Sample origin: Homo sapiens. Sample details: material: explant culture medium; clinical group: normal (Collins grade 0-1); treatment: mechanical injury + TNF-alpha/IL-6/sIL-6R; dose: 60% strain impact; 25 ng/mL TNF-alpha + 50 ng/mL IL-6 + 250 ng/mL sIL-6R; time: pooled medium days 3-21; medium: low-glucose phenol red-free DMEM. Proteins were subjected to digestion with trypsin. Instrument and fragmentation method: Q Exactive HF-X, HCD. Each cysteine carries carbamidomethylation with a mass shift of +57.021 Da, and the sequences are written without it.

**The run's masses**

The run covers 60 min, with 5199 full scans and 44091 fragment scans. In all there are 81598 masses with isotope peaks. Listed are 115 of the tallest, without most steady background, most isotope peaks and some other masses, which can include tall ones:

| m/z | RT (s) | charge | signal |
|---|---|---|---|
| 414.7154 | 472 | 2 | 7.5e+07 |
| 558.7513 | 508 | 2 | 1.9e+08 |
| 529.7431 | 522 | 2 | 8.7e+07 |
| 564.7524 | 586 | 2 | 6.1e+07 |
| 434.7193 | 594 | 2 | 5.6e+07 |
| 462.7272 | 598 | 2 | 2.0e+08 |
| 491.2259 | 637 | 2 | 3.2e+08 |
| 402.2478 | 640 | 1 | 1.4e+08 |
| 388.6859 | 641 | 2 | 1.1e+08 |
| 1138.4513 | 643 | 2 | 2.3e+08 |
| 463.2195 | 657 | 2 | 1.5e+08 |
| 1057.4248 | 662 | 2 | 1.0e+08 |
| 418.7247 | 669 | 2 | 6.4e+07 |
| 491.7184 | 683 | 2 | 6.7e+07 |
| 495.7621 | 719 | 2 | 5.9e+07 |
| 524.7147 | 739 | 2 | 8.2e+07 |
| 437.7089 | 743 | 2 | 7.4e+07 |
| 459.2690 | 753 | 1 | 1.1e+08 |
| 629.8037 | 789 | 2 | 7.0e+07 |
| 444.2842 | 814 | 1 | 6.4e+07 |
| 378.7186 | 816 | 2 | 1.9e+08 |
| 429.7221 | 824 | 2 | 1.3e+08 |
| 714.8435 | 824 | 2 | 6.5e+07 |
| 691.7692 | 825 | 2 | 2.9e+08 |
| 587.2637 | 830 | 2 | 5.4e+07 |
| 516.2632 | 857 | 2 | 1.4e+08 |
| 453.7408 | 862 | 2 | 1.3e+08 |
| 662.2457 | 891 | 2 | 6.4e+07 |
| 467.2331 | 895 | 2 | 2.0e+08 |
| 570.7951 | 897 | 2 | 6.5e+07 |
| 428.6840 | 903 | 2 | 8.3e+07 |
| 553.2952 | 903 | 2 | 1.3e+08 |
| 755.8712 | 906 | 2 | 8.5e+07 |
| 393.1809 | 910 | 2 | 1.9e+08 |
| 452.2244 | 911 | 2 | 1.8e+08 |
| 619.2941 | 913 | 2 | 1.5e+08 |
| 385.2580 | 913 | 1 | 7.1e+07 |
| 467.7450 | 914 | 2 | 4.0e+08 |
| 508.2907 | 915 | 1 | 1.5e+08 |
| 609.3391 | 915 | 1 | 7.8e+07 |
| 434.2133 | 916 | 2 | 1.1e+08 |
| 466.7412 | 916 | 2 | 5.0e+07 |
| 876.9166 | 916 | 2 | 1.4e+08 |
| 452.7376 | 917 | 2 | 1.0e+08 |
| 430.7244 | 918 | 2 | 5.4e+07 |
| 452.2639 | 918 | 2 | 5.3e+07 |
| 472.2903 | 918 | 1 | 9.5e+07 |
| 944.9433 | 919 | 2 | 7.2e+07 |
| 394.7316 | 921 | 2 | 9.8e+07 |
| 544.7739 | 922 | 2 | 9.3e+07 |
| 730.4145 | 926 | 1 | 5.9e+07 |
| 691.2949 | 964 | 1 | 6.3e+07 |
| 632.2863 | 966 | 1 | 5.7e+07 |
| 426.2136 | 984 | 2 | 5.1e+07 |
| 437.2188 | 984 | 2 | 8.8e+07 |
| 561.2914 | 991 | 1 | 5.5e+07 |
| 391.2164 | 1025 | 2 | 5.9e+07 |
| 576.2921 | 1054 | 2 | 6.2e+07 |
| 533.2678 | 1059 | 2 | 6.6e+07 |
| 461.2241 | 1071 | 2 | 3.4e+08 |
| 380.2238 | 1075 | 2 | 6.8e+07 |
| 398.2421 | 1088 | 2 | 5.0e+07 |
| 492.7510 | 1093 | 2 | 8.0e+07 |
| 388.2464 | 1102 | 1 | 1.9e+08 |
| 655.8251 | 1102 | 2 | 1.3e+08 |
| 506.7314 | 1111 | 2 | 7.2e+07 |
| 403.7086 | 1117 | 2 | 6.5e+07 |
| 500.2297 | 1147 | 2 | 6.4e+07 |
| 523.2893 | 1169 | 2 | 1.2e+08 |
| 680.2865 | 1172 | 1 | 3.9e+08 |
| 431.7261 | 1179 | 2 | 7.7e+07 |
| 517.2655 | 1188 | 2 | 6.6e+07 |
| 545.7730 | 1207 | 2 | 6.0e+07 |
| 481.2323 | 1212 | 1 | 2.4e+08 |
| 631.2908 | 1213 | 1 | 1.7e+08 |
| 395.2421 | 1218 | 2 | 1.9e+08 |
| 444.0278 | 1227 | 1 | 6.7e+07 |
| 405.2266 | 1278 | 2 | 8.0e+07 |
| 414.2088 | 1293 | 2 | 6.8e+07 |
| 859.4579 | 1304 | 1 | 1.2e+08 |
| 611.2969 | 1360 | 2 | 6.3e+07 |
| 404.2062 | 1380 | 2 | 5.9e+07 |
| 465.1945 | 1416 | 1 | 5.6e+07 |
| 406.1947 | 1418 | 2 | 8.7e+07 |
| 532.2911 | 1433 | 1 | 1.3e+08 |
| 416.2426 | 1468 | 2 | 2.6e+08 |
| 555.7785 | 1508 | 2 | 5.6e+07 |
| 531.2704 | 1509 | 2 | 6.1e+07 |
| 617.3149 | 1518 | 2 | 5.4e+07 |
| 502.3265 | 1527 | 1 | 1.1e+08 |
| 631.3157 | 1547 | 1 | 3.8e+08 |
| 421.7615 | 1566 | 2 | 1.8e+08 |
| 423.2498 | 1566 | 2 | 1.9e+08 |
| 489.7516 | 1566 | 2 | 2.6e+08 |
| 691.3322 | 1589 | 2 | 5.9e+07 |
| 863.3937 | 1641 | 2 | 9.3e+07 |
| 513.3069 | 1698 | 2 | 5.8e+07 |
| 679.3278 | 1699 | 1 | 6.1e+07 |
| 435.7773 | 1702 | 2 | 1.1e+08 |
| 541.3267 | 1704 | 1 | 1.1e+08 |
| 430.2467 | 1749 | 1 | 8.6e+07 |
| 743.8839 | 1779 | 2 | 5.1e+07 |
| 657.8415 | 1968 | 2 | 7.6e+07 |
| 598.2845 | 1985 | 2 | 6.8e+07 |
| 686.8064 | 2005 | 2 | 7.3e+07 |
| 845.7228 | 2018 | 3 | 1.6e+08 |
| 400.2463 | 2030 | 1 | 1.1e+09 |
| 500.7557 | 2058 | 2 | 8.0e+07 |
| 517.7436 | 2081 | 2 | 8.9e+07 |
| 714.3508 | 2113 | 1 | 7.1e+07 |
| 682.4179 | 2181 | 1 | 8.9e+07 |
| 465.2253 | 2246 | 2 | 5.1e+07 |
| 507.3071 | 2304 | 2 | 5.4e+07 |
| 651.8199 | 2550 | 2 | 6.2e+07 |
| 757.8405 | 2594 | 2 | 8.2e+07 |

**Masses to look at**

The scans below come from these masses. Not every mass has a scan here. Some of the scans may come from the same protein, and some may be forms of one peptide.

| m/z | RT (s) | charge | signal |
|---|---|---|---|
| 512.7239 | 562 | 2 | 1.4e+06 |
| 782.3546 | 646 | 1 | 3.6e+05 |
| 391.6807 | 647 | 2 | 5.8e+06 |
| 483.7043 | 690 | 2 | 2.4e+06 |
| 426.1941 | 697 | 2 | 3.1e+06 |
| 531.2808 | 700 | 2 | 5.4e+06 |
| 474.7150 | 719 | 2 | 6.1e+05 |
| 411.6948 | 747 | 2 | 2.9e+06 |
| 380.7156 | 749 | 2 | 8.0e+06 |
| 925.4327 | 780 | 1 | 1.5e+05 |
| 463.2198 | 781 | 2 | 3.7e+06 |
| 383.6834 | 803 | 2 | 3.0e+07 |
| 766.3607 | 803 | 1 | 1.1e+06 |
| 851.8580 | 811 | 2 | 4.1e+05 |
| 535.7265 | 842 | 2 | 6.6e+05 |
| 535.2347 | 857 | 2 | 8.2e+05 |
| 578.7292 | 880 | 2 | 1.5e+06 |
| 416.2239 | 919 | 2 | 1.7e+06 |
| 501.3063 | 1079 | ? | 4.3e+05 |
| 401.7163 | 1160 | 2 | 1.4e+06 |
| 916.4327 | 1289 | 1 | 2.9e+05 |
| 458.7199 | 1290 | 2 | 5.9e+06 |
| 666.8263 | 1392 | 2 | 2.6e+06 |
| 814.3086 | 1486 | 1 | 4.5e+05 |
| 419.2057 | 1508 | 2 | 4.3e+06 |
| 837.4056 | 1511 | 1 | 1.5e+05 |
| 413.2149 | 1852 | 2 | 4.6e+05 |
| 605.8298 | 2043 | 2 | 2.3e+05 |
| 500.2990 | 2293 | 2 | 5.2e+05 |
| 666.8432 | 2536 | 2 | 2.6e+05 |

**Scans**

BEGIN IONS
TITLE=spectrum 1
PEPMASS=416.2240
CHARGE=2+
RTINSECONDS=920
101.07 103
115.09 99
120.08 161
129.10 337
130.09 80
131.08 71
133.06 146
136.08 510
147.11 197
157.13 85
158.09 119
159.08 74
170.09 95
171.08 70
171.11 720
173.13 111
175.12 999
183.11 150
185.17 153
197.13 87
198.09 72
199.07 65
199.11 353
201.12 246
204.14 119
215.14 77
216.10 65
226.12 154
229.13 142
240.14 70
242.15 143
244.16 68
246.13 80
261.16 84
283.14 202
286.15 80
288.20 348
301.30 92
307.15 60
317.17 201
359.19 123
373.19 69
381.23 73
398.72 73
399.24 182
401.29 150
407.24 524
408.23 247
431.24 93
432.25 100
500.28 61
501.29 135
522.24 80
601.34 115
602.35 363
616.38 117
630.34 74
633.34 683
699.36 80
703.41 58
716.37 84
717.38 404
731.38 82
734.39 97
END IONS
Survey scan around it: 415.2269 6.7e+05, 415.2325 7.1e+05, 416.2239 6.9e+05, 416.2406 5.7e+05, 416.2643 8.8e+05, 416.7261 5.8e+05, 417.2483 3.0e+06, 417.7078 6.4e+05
Candidate: PTPQFGGK, probability 99%
Protein: Thrombospondin-1 (THBS1, P07996)
Peak annotations:
* 101.07 = Q immonium
* 120.08 = F immonium
* 129.10 = y1-H2O
* 130.09 = y1-NH3
* 147.11 = y1
* 171.11 = a2
* 199.11 = b2
* 204.14 = y2
* 261.16 = y3
* 317.17 = y6^2+
* 359.19 = y7-NH3^2+
* 373.19 = internal-PQF
* 408.23 = y4
* 633.34 = y6
* 716.37 = y7-H2O
* 734.39 = y7

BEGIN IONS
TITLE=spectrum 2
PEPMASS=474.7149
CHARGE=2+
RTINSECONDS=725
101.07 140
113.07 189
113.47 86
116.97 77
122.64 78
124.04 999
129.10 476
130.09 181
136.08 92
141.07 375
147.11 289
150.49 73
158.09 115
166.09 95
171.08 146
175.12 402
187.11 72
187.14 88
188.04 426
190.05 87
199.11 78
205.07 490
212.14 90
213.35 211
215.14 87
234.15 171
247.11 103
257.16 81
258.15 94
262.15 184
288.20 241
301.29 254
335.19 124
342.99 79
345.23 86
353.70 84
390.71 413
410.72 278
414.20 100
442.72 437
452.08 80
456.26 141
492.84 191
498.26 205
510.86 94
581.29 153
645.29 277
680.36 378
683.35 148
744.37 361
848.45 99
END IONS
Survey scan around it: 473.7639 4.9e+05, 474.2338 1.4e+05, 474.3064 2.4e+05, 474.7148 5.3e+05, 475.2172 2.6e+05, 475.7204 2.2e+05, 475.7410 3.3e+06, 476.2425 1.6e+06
Candidate: GM[+15.9949]VM[+15.9949]YTSK, probability 99%
Protein: Pancreatic adenocarcinoma up-regulated factor (ZG16B, Q96DA0)
Peak annotations:
* 129.10 = y1-H2O
* 130.09 = y1-NH3
* 136.08 = Y immonium
* 141.07 = b2-CH4SO
* 147.11 = y1
* 205.07 = b2
* 234.15 = y2
* 335.19 = y3
* 442.72 = parent-CH4SO^2+
* 498.26 = y4
* 581.29 = y5-CH4SO
* 645.29 = y5
* 680.36 = y6-CH4SO
* 744.37 = y6

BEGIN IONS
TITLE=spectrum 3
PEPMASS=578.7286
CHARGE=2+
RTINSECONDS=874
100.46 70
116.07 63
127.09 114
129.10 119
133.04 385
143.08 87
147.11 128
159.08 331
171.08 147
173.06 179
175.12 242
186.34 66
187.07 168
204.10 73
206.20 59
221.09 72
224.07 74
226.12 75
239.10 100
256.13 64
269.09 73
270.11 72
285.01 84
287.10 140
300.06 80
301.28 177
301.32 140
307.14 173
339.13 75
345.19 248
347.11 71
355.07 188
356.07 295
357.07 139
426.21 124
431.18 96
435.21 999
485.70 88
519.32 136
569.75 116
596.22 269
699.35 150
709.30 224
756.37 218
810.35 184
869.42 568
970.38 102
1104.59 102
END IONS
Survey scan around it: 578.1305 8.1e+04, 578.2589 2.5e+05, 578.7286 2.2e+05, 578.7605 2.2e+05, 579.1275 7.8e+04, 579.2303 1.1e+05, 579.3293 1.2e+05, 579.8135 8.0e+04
Candidate: DACTICECK, probability 99%
Protein: Peroxidasin homolog (PXDN, Q92626)
Peak annotations:
* 129.10 = y1-H2O
* 133.04 = C(cam) immonium
* 147.11 = y1
* 159.08 = a2
* 187.07 = b2
* 307.14 = y2
* 347.11 = b3
* 485.70 = y7^2+
* 596.22 = y4
* 709.30 = y5
* 810.35 = y6
* 970.38 = y7

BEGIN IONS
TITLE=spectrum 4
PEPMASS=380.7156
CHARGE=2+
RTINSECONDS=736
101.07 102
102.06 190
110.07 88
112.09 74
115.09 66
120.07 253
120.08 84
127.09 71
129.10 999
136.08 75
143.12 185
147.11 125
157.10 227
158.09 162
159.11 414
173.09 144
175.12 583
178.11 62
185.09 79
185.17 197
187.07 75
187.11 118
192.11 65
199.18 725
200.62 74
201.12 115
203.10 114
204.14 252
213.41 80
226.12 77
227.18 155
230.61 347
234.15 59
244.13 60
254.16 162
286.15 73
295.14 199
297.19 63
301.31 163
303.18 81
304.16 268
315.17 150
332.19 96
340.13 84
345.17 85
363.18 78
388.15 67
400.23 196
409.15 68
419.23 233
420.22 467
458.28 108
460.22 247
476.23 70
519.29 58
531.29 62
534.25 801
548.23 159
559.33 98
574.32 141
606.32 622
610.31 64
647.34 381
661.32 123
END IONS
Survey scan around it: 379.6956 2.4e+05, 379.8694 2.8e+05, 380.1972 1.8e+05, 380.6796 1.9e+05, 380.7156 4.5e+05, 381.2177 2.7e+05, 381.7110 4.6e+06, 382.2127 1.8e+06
Candidate: LLDSQGK, probability 75% or ILDSQGK, probability 25%
The sequence fits with Ile and with Leu.
Protein: BPI fold-containing family B member 1 (BPIFB1, Q8TDL5) (or a close relative)
Peak annotations (best match):
* 101.07 = Q immonium
* 129.10 = y1-H2O
* 147.11 = y1
* 187.11 = y2-NH3
* 199.18 = a2
* 204.14 = y2
* 227.18 = b2
* 315.17 = y3-NH3
* 332.19 = y3
* 419.23 = y4
* 534.25 = y5
* 647.34 = y6

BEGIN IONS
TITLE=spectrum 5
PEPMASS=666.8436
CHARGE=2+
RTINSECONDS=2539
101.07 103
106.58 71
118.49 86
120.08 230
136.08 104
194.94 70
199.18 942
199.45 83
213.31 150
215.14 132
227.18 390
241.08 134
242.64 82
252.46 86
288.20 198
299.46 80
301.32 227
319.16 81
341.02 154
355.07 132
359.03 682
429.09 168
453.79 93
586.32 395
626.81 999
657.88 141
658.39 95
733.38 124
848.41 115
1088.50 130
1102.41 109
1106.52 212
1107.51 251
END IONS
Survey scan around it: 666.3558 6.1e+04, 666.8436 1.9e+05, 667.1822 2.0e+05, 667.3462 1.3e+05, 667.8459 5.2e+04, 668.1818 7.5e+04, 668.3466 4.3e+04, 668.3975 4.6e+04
Candidate: LIEEDFPGIGDK, probability 90%
Protein: Collagenase 3 (MMP13, P45452)
Peak annotations:
* 120.08 = F immonium
* 199.18 = a2
* 227.18 = b2
* 319.16 = y3
* 586.32 = y6
* 733.38 = y7
* 848.41 = y8
* 1088.50 = y10-H2O
* 1106.52 = y10

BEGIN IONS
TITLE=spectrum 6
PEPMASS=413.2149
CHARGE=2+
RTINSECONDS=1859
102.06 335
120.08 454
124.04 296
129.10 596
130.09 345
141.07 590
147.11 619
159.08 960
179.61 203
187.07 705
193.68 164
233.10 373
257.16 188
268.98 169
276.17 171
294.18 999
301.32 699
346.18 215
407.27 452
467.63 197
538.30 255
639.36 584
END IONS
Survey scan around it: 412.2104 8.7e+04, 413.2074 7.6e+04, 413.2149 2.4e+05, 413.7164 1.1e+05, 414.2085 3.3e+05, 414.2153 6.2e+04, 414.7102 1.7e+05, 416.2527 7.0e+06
Candidate: GETMIFK, probability 99%
Protein: Collagenase 3 (MMP13, P45452)
Peak annotations:
* 102.06 = E immonium
* 120.08 = F immonium
* 129.10 = y1-H2O
* 130.09 = y1-NH3
* 147.11 = y1
* 159.08 = a2
* 187.07 = b2
* 233.10 = internal-TM
* 294.18 = y2
* 346.18 = internal-TMI
* 407.27 = y3
* 639.36 = y5

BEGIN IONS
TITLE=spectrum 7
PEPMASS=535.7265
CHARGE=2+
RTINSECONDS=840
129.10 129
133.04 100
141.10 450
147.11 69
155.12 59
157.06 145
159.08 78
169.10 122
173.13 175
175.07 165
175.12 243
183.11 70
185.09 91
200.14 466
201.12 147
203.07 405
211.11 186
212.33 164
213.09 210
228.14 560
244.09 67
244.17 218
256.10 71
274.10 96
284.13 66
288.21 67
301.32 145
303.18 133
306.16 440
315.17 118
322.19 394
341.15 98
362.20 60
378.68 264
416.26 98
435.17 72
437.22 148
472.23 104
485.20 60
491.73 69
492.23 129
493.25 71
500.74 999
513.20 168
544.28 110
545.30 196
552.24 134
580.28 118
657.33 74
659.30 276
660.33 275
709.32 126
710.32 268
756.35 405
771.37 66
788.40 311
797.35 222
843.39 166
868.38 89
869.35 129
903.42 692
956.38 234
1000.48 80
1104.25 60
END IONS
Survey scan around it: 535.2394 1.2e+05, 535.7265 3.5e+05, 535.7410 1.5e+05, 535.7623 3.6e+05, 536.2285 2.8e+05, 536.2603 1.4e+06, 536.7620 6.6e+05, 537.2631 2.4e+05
Candidate: SDASGTN[+0.9840]DFR, probability 99%
Protein: Peroxidasin homolog (PXDN, Q92626)
Peak annotations:
* 175.07 = a2
* 175.12 = y1
* 203.07 = b2
* 256.10 = b3-H2O
* 274.10 = b3
* 322.19 = y2
* 437.22 = y3
* 552.24 = y4
* 710.32 = y6
* 797.35 = y7
* 868.38 = y8

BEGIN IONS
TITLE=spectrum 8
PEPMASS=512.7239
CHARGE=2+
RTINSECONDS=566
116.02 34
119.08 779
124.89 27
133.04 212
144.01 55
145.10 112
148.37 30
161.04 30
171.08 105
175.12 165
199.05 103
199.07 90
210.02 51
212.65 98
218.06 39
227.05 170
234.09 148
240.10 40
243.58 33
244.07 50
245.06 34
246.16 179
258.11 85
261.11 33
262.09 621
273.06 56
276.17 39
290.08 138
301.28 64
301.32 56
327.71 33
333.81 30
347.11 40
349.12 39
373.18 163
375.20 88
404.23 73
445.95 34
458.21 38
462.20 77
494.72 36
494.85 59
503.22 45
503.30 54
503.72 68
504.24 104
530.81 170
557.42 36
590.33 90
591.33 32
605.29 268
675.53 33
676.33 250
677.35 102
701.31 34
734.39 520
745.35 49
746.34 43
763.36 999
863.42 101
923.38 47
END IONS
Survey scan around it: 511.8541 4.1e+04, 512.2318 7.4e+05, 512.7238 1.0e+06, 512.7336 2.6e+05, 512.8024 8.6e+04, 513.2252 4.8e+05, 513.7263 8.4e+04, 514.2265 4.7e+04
Candidate: TCSATEEAR, probability 99%
Protein: Matrilin-3 (MATN3, O15232)
Peak annotations:
* 133.04 = C(cam) immonium
* 175.12 = y1
* 234.09 = a2
* 244.07 = b2-H2O
* 246.16 = y2
* 262.09 = b2
* 349.12 = b3
* 373.18 = y7-H2O^2+
* 375.20 = y3
* 462.20 = y8^2+
* 503.72 = parent-H2O^2+
* 504.24 = y4
* 605.29 = y5
* 676.33 = y6
* 745.35 = y7-H2O
* 746.34 = y7-NH3
* 763.36 = y7
Likely co-fragmented peptide: CEGSSVQTR/2 at m/z 512.23, with y2 276.17, b2 290.08, b3 347.11, y3 404.23, y4 503.30, y5 590.33, y7 734.39, y8 863.42

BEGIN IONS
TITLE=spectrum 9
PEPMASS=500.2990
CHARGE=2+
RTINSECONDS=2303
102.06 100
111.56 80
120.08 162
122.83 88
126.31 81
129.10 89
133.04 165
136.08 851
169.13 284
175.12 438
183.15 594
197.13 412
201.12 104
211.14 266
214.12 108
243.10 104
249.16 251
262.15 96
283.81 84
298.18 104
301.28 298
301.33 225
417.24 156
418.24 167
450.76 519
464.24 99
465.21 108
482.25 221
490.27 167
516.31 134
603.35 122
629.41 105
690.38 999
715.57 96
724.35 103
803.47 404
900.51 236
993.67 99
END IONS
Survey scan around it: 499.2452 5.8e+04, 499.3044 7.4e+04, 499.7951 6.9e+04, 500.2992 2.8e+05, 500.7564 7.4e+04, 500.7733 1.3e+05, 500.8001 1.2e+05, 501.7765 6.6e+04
Candidate: VPISLSIDR, probability 99%
Protein: BPI fold-containing family B member 1 (BPIFB1, Q8TDL5)
Peak annotations:
* 169.13 = a2
* 175.12 = y1
* 183.15 = internal-PI-CO
* 197.13 = b2
* 201.12 = internal-IS
* 211.14 = internal-PI
* 298.18 = internal-PIS
* 450.76 = y8^2+
* 490.27 = y4
* 603.35 = y5
* 690.38 = y6
* 803.47 = y7
* 900.51 = y8

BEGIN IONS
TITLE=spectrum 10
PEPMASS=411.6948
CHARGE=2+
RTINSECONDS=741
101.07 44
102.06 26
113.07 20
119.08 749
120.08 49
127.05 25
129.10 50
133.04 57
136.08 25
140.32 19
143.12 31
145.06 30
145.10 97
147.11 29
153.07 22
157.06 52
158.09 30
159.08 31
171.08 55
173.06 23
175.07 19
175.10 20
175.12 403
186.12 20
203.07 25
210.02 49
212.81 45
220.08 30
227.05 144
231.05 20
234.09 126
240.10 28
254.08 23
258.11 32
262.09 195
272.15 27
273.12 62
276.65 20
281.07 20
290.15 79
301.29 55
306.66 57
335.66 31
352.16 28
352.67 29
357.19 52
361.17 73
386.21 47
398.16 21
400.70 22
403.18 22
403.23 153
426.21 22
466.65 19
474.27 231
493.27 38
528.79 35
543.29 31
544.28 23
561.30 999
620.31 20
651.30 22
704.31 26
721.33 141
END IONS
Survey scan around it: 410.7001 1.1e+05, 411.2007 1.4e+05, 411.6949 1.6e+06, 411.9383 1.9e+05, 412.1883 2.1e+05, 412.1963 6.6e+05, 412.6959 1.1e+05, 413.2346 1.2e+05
Candidate: TCSALDR, probability 99%
Protein: Matrilin-3 (MATN3, O15232)
Peak annotations:
* 133.04 = C(cam) immonium
* 158.09 = y1-NH3
* 159.08 = internal-SA
* 175.12 = y1
* 234.09 = a2
* 262.09 = b2
* 272.15 = y5-H2O^2+
* 273.12 = y2-NH3
* 290.15 = y2
* 352.16 = y6-H2O^2+
* 361.17 = y6^2+
* 386.21 = y3-NH3
* 403.18 = parent-NH3^2+
* 403.23 = y3
* 474.27 = y4
* 543.29 = y5-H2O
* 544.28 = y5-NH3
* 561.30 = y5
* 704.31 = y6-NH3
* 721.33 = y6

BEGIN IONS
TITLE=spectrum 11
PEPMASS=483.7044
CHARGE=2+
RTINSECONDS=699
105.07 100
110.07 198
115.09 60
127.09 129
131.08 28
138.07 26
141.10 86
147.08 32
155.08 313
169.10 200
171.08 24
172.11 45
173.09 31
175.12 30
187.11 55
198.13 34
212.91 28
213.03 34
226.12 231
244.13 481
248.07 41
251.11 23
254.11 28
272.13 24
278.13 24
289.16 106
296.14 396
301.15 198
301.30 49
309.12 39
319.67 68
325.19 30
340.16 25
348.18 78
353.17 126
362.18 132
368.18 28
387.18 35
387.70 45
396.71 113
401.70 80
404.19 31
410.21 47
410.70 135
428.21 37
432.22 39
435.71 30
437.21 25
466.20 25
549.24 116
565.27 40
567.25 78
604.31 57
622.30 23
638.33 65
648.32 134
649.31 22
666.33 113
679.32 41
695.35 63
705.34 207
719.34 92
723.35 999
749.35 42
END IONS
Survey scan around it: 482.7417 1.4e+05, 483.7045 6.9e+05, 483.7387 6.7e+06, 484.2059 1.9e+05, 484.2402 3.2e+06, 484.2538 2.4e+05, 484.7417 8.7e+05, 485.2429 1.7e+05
Candidate: SCDSLN[+0.9840]NR, probability 55% or other, probability 45%
Protein: Thrombospondin-1 (THBS1, P07996), if the peptide is right
Peak annotations:
* 175.12 = y1
* 248.07 = b2
* 289.16 = y2
* 404.19 = y3
* 604.31 = y5
* 719.34 = y6

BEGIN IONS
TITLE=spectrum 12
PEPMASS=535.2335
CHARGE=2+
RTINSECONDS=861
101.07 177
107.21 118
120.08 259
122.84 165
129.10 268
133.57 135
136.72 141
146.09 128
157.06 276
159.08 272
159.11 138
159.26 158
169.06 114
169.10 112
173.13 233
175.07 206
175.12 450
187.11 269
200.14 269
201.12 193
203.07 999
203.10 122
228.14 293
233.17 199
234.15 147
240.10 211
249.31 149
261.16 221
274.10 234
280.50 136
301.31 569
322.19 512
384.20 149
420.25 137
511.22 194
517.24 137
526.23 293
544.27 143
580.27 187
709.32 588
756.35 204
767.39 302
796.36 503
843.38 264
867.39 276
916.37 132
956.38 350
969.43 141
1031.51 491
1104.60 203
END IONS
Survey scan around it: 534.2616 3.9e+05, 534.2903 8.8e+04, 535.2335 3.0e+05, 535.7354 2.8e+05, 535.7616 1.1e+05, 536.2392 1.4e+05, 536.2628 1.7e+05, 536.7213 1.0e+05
Compared with scan 7, this peptide measures about 0.99 Da lighter. The peaks in common include that scan's b2, b3, y1 and y2. Shifted by that mass: that scan's y7 to 796.36, y8 to 867.39.
Candidate: SDASGTNDFR, probability 98%
Protein: Peroxidasin homolog (PXDN, Q92626)
Peak annotations:
* 120.08 = F immonium
* 175.07 = a2
* 175.12 = y1
* 203.07 = b2
* 274.10 = b3
* 322.19 = y2
* 526.23 = parent-H2O^2+
* 796.36 = y7
* 867.39 = y8

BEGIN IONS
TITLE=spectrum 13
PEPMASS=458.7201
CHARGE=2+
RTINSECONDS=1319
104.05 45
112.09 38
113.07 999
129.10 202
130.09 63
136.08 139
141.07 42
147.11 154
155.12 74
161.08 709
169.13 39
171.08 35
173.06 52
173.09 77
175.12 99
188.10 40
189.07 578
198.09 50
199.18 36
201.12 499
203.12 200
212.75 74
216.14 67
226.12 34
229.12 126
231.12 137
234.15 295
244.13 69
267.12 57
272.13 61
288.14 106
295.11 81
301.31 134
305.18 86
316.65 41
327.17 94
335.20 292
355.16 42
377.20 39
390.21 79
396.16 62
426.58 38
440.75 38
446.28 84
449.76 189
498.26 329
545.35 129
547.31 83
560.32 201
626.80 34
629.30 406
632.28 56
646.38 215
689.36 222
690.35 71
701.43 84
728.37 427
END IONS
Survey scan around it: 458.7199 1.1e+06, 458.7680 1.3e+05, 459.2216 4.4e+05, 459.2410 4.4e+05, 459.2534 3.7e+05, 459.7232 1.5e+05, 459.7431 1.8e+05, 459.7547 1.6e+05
Compared with scan 2, this peptide measures about 31.99 Da lighter. Shared peaks include that scan's y1, y2, y3 and y4.
Candidate: GMVMYTSK, probability 99%
Protein: Pancreatic adenocarcinoma up-regulated factor (ZG16B, Q96DA0)
Peak annotations:
* 104.05 = M immonium
* 129.10 = y1-H2O
* 130.09 = y1-NH3
* 136.08 = Y immonium
* 147.11 = y1
* 161.08 = a2
* 189.07 = b2
* 203.12 = internal-MV-CO
* 216.14 = y2-H2O
* 231.12 = internal-MV
* 234.15 = y2
* 267.12 = internal-MY-CO
* 288.14 = b3
* 295.11 = internal-MY
* 335.20 = y3
* 498.26 = y4
* 629.30 = y5
* 728.37 = y6

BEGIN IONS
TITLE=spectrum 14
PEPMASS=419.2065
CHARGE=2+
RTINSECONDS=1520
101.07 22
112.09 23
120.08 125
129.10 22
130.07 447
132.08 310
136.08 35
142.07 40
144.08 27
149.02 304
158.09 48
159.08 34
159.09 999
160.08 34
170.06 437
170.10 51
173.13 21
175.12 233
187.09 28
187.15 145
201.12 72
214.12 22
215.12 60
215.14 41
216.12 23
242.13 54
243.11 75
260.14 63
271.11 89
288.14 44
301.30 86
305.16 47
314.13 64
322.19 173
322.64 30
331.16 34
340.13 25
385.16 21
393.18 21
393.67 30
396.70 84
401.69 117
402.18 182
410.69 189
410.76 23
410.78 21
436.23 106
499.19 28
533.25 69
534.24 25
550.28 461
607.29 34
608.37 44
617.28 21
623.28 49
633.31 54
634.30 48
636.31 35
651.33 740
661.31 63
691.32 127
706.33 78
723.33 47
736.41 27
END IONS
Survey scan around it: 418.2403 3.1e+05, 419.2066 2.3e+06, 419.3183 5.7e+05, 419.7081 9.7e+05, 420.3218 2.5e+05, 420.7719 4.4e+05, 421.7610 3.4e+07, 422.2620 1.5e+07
Candidate: WASGNFR, probability 95%
Protein: GTP-binding protein Di-Ras3 (DIRAS3, O95661)
Peak annotations:
* 112.09 = R-NH3 immonium
* 120.08 = F immonium
* 158.09 = y1-NH3
* 159.09 = W immonium
* 175.12 = y1
* 305.16 = y2-NH3
* 322.19 = y2
* 402.18 = b4
* 410.69 = parent-NH3^2+
* 436.23 = y3
* 499.19 = b5-NH3
* 633.31 = y6-H2O
* 634.30 = y6-NH3
* 651.33 = y6

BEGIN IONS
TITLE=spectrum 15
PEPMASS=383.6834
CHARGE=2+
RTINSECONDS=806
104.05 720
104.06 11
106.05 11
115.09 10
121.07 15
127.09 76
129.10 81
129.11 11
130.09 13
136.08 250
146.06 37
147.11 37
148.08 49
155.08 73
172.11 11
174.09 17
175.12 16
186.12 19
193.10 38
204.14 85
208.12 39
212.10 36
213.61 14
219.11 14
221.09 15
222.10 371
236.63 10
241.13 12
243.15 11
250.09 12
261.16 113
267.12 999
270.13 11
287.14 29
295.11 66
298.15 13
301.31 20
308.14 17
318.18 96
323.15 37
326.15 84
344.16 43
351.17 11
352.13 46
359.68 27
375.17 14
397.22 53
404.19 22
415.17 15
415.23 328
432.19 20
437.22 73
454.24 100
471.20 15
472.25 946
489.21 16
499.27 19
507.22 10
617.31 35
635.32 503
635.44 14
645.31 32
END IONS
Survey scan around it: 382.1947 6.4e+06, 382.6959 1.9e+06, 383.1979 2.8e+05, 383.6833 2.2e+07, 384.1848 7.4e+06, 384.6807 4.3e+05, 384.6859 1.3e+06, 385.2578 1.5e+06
Candidate: MYGPGGGK, probability 99%
Protein: Pancreatic adenocarcinoma up-regulated factor (ZG16B, Q96DA0)
Peak annotations:
* 104.05 = M immonium
* 127.09 = internal-GP-CO
* 129.10 = y1-H2O
* 130.09 = y1-NH3
* 136.08 = Y immonium
* 147.11 = y1
* 155.08 = internal-GP
* 186.12 = y2-H2O
* 193.10 = internal-YG-CO
* 204.14 = y2
* 208.12 = y5^2+
* 212.10 = internal-GPG
* 221.09 = internal-YG
* 236.63 = y6^2+
* 243.15 = y3-H2O
* 261.16 = y3
* 267.12 = a2
* 295.11 = b2
* 318.18 = y4
* 352.13 = b3
* 375.17 = parent-NH3^2+
* 415.23 = y5
* 472.25 = y6
* 635.32 = y7

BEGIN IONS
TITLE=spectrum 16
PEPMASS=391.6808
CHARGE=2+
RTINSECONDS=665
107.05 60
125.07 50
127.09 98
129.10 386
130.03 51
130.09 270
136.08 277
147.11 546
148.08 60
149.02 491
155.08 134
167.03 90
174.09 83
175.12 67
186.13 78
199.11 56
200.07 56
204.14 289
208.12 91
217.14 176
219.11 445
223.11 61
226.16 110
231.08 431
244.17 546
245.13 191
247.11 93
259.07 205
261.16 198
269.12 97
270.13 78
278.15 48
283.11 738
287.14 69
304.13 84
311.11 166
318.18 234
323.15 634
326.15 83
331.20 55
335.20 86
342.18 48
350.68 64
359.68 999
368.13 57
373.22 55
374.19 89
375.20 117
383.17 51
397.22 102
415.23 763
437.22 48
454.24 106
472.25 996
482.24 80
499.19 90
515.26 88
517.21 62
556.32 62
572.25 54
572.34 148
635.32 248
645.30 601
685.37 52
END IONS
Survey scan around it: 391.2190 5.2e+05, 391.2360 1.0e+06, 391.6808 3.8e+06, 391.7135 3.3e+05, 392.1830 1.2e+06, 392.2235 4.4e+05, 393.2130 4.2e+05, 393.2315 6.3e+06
Against scan 15, the neutral mass is about 15.99 Da heavier. Recurring here: scan 15's y1, y2, y3, y4, y5, y5^2+, y6 and y7. Moved by the same mass: scan 15's b2 to 311.11, b3 to 368.13.
Candidate: M[+15.9949]YGPGGGK, probability 99%
Protein: Pancreatic adenocarcinoma up-regulated factor (ZG16B, Q96DA0)
Peak annotations:
* 129.10 = y1-H2O
* 130.09 = y1-NH3
* 136.08 = Y immonium
* 147.11 = y1
* 186.13 = y2-H2O
* 204.14 = y2
* 208.12 = y5^2+
* 247.11 = b2-CH4SO
* 261.16 = y3
* 269.12 = internal-GPGG
* 283.11 = a2
* 304.13 = b3-CH4SO
* 311.11 = b2
* 318.18 = y4
* 359.68 = parent-CH4SO^2+
* 368.13 = b3
* 383.17 = parent-NH3^2+
* 415.23 = y5
* 472.25 = y6
* 572.25 = b7-CH4SO
* 635.32 = y7

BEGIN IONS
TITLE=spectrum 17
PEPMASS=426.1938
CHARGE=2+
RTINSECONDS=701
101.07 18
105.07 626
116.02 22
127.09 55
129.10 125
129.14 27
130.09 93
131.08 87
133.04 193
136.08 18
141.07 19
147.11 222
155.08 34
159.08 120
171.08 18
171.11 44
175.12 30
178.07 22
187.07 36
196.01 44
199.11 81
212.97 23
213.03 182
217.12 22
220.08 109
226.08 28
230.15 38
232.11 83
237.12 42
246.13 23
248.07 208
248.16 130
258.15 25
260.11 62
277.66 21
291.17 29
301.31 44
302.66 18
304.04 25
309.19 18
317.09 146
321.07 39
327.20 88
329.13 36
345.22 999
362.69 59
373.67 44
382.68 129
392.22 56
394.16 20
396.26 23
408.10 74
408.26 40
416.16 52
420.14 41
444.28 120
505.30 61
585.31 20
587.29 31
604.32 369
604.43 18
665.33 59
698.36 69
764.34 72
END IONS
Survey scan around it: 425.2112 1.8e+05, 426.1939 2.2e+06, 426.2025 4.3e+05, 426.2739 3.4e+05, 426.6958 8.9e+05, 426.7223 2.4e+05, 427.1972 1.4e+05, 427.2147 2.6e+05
Candidate: SCCVPTK, probability 99%
Protein: Inhibin beta A chain (INHBA, P08476) (or a close relative)
Peak annotations:
* 129.10 = y1-H2O
* 130.09 = y1-NH3
* 133.04 = C(cam) immonium
* 147.11 = y1
* 171.11 = internal-PT-CO
* 199.11 = internal-PT
* 220.08 = a2
* 230.15 = y2-H2O
* 232.11 = internal-CV-CO
* 248.07 = b2
* 248.16 = y2
* 260.11 = internal-CV
* 302.66 = y5^2+
* 321.07 = internal-CC
* 327.20 = y3-H2O
* 345.22 = y3
* 373.67 = y6-H2O^2+
* 382.68 = y6^2+
* 408.10 = b3
* 420.14 = internal-CCV
* 444.28 = y4
* 587.29 = y5-NH3
* 604.32 = y5
* 764.34 = y6
Likely co-fragmented peptide: DACLTGSK/2 at m/z 426.20, with b2 187.07, y3 291.17, y4 392.22, y5 505.30, y6 665.33

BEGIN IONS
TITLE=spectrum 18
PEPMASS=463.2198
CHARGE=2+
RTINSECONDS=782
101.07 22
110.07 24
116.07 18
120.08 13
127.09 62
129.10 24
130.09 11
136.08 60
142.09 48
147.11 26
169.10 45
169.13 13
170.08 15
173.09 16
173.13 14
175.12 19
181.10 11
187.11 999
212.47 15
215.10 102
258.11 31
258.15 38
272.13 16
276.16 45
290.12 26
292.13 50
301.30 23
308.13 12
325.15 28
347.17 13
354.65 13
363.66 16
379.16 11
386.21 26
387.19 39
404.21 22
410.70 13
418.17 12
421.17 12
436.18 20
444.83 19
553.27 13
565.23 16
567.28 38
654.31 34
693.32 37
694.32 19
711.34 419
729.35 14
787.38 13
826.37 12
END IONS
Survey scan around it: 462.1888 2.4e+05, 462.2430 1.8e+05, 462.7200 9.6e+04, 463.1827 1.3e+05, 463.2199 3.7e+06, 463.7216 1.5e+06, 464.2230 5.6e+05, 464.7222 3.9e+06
Candidate: DVGSYQEK, probability 99%
Protein: Scavenger receptor cysteine-rich domain-containing protein DMBT1 (DMBT1, Q9UGM3)
Peak annotations:
* 101.07 = Q immonium
* 129.10 = y1-H2O
* 130.09 = y1-NH3
* 136.08 = Y immonium
* 147.11 = y1
* 187.11 = a2
* 215.10 = b2
* 258.11 = internal-QE
* 258.15 = y2-H2O
* 272.13 = b3
* 276.16 = y2
* 290.12 = internal-GSY-H2O
* 292.13 = internal-YQ
* 308.13 = internal-GSY
* 347.17 = y6-H2O^2+
* 379.16 = internal-SYQ
* 386.21 = y3-H2O
* 387.19 = y3-NH3
* 404.21 = y3
* 421.17 = internal-YQE
* 436.18 = internal-GSYQ
* 567.28 = y4
* 654.31 = y5
* 693.32 = y6-H2O
* 711.34 = y6

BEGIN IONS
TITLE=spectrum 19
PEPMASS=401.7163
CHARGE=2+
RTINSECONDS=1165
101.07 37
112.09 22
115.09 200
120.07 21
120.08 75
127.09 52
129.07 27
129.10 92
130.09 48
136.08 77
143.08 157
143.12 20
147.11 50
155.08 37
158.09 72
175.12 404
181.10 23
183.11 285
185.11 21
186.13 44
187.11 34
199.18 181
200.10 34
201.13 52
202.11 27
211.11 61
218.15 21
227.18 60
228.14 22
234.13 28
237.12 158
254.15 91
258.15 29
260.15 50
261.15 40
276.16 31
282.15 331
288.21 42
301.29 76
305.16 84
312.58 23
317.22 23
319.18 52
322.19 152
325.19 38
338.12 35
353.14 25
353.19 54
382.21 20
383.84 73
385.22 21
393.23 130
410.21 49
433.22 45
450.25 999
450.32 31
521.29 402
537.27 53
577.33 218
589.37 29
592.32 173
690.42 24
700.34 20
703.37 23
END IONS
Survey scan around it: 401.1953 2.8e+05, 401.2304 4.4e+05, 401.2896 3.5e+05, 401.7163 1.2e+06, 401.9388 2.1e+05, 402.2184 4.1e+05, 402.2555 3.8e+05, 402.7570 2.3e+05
Candidate: SPPQAFR, probability 80% or other, probability 20%
Protein: Isoform 4 of Max dimerization protein 3 (MXD3, Q9BW11-4), if the peptide is right
Peak annotations:
* 101.07 = Q immonium
* 112.09 = R-NH3 immonium
* 120.08 = F immonium
* 158.09 = y1-NH3
* 175.12 = y1
* 254.15 = a3
* 261.15 = y4^2+
* 282.15 = b3
* 305.16 = y2-NH3
* 322.19 = y2
* 382.21 = a4
* 393.23 = y3
* 410.21 = b4
* 521.29 = y4

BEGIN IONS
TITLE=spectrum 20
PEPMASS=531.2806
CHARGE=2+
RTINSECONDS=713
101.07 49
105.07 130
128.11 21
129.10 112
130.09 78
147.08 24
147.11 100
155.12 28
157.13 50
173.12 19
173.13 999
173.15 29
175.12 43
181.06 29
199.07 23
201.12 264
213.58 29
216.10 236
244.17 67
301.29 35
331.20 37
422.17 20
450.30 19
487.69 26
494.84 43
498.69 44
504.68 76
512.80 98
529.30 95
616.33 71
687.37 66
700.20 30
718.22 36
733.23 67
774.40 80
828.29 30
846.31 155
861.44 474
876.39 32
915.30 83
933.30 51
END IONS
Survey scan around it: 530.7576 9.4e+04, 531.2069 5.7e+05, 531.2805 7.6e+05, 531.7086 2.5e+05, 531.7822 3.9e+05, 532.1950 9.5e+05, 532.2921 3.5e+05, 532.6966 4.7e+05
Candidate: TVSSASPTSPK, probability 99%
Protein: Immunoglobulin alpha-2 heavy chain (P0DOX2)
Peak annotations:
* 129.10 = y1-H2O
* 130.09 = y1-NH3
* 147.11 = y1
* 173.13 = a2
* 201.12 = b2
* 244.17 = y2
* 331.20 = y3
* 529.30 = y5
* 616.33 = y6
* 687.37 = y7
* 774.40 = y8
* 861.44 = y9

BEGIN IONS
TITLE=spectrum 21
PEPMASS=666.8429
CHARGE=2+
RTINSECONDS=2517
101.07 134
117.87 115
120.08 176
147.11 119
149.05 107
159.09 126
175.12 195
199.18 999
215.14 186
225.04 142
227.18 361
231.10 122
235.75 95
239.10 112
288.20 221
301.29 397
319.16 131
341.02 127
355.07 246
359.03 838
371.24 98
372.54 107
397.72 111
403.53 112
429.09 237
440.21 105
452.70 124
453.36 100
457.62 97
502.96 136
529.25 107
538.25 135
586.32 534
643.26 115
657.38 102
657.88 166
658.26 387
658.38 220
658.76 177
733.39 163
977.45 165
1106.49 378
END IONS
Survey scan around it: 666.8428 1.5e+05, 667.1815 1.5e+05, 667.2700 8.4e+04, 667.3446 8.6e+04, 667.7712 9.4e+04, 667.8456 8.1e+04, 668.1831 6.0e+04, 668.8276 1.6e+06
The same precursor as scan 5 and at about the same time. Recurring here: that scan's b2, y3, y6 and y7.
Candidate: LIEEDFPGIGDK, probability 99%
Protein: Collagenase 3 (MMP13, P45452)
Peak annotations:
* 120.08 = F immonium
* 147.11 = y1
* 199.18 = a2
* 227.18 = b2
* 319.16 = y3
* 440.21 = internal-PGIGD
* 586.32 = y6
* 733.39 = y7
* 977.45 = y9
* 1106.49 = y10

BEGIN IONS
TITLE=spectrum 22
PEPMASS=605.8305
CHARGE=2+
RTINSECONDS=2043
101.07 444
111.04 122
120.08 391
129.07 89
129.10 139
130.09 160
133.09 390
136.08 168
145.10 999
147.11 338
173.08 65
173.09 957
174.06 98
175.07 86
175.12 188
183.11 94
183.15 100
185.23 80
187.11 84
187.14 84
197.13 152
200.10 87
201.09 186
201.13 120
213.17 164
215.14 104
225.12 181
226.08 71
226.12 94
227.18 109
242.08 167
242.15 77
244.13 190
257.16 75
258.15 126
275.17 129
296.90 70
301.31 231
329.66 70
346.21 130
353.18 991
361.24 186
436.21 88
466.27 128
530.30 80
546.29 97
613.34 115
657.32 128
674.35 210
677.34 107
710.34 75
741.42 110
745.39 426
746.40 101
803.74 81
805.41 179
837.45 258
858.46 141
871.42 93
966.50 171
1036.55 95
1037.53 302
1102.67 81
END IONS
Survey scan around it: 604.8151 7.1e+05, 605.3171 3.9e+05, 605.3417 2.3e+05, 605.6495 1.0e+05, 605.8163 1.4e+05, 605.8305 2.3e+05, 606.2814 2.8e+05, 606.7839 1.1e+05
Candidate: [-17.0265]-QLQLAQEAAQK, probability 99%
Protein: Plectin (PLEC, Q15149)
Peak annotations:
* 101.07 = Q immonium
* 129.10 = y1-H2O
* 130.09 = y1-NH3
* 147.11 = y1
* 197.13 = a2
* 225.12 = b2
* 257.16 = y2-H2O
* 258.15 = y2-NH3
* 275.17 = y2
* 346.21 = y3
* 353.18 = b3
* 466.27 = b4
* 546.29 = y5
* 657.32 = y6-NH3
* 674.35 = y6
* 745.39 = y7

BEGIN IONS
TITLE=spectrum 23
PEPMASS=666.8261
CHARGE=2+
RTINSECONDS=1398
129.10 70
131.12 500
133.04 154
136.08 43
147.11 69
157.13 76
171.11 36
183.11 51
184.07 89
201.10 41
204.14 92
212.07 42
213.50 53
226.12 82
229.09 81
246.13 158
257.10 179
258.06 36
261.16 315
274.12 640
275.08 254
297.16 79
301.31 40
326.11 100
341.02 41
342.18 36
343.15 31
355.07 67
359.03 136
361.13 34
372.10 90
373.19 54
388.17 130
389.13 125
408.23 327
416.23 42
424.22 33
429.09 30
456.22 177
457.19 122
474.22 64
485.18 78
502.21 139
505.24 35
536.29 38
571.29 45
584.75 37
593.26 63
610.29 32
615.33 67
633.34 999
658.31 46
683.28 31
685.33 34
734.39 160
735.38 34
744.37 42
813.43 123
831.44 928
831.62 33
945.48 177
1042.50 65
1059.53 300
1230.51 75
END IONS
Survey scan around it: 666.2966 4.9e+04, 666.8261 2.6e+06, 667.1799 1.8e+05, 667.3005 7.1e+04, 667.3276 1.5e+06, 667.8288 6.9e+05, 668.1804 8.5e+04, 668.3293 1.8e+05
Against scan 1, this peptide measures about 501.20 Da heavier. Shared peaks include that scan's y1, y2, y3, y4, y6 and y7.
Candidate: LCNNPTPQFGGK, probability 99%
Protein: Thrombospondin-1 (THBS1, P07996)
Peak annotations:
* 129.10 = y1-H2O
* 133.04 = C(cam) immonium
* 147.11 = y1
* 201.10 = internal-NN-CO
* 204.14 = y2
* 226.12 = internal-PQ
* 229.09 = internal-NN
* 246.13 = a2
* 261.16 = y3
* 274.12 = b2
* 275.08 = internal-CN
* 373.19 = internal-PQF
* 388.17 = b3
* 389.13 = internal-CNN
* 408.23 = y4
* 416.23 = y8^2+
* 424.22 = internal-PTPQ
* 474.22 = a4
* 485.18 = b4-NH3
* 502.21 = b4
* 536.29 = y5
* 571.29 = internal-PTPQF
* 633.34 = y6
* 658.31 = parent-NH3^2+
* 683.28 = b6-NH3
* 734.39 = y7
* 813.43 = y8-H2O
* 831.44 = y8
* 945.48 = y9
* 1042.50 = y10-NH3
* 1059.53 = y10

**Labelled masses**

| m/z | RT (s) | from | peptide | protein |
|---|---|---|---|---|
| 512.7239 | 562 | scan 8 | TCSATEEAR | MATN3 |
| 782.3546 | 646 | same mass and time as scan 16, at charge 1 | M[+15.9949]YGPGGGK | ZG16B |
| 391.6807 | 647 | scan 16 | M[+15.9949]YGPGGGK | ZG16B |
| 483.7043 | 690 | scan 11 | SCDSLN[+0.9840]NR (uncertain) | THBS1, if the peptide is right |
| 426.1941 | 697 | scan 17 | SCCVPTK | INHBA (or a close relative) |
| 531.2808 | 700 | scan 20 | TVSSASPTSPK | Immunoglobulin alpha-2 heavy chain (P0DOX2) |
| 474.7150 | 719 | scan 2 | GM[+15.9949]VM[+15.9949]YTSK | ZG16B |
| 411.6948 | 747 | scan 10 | TCSALDR | MATN3 |
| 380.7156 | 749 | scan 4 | LLDSQGK (I or L uncertain) | BPIFB1 (or a close relative) |
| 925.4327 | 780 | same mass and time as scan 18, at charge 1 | DVGSYQEK | DMBT1 |
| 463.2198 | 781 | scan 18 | DVGSYQEK | DMBT1 |
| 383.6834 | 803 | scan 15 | MYGPGGGK | ZG16B |
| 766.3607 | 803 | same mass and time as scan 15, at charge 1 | MYGPGGGK | ZG16B |
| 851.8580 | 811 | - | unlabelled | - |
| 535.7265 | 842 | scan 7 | SDASGTN[+0.9840]DFR | PXDN |
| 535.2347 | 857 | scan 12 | SDASGTNDFR | PXDN |
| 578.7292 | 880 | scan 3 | DACTICECK | PXDN |
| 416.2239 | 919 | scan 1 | PTPQFGGK | THBS1 |
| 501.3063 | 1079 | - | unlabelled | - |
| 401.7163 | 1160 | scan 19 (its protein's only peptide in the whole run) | SPPQAFR (uncertain) | MXD3, if the peptide is right (rests on one peptide) |
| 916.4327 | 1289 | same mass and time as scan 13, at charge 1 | GMVMYTSK | ZG16B |
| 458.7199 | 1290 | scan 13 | GMVMYTSK | ZG16B |
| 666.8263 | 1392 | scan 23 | LCNNPTPQFGGK | THBS1 |
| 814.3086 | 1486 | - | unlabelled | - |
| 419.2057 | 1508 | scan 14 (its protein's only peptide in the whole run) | WASGNFR | DIRAS3 (rests on one peptide) |
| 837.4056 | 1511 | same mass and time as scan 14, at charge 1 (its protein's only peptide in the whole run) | WASGNFR | DIRAS3 (rests on one peptide) |
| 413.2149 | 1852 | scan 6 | GETMIFK | MMP13 |
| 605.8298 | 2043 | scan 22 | [-17.0265]-QLQLAQEAAQK | PLEC |
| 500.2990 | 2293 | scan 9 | VPISLSIDR | BPIFB1 |
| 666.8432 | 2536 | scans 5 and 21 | LIEEDFPGIGDK | MMP13 |

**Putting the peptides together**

- Scans 1 and 23: 2 peptides of Thrombospondin-1 (THBS1, P07996). These scans cover residues 518-529 of its 1170 residues. Scan 11 may belong here too.
- Scans 2, 13, 15 and 16: 2 peptides of Pancreatic adenocarcinoma up-regulated factor (ZG16B, Q96DA0). These scans cover residues 19-26 and 96-103 of its 172 residues.
- Scans 3, 7 and 12: 2 peptides of Peroxidasin homolog (PXDN, Q92626). These scans cover residues 1377-1386 and 1432-1440 of its 1479 residues.
- Scans 4 and 9: 2 peptides of BPI fold-containing family B member 1 (BPIFB1, Q8TDL5). These scans cover residues 221-229 and 252-258 of its 484 residues. 1 of the peptides could also come from a close relative.
- Scans 5, 6 and 21: 2 peptides of Collagenase 3 (MMP13, P45452). These scans cover residues 298-304 and 419-430 of its 471 residues.
- Scans 8 and 10: 2 peptides of Matrilin-3 (MATN3, O15232). These scans cover residues 303-309 and 429-437 of its 486 residues.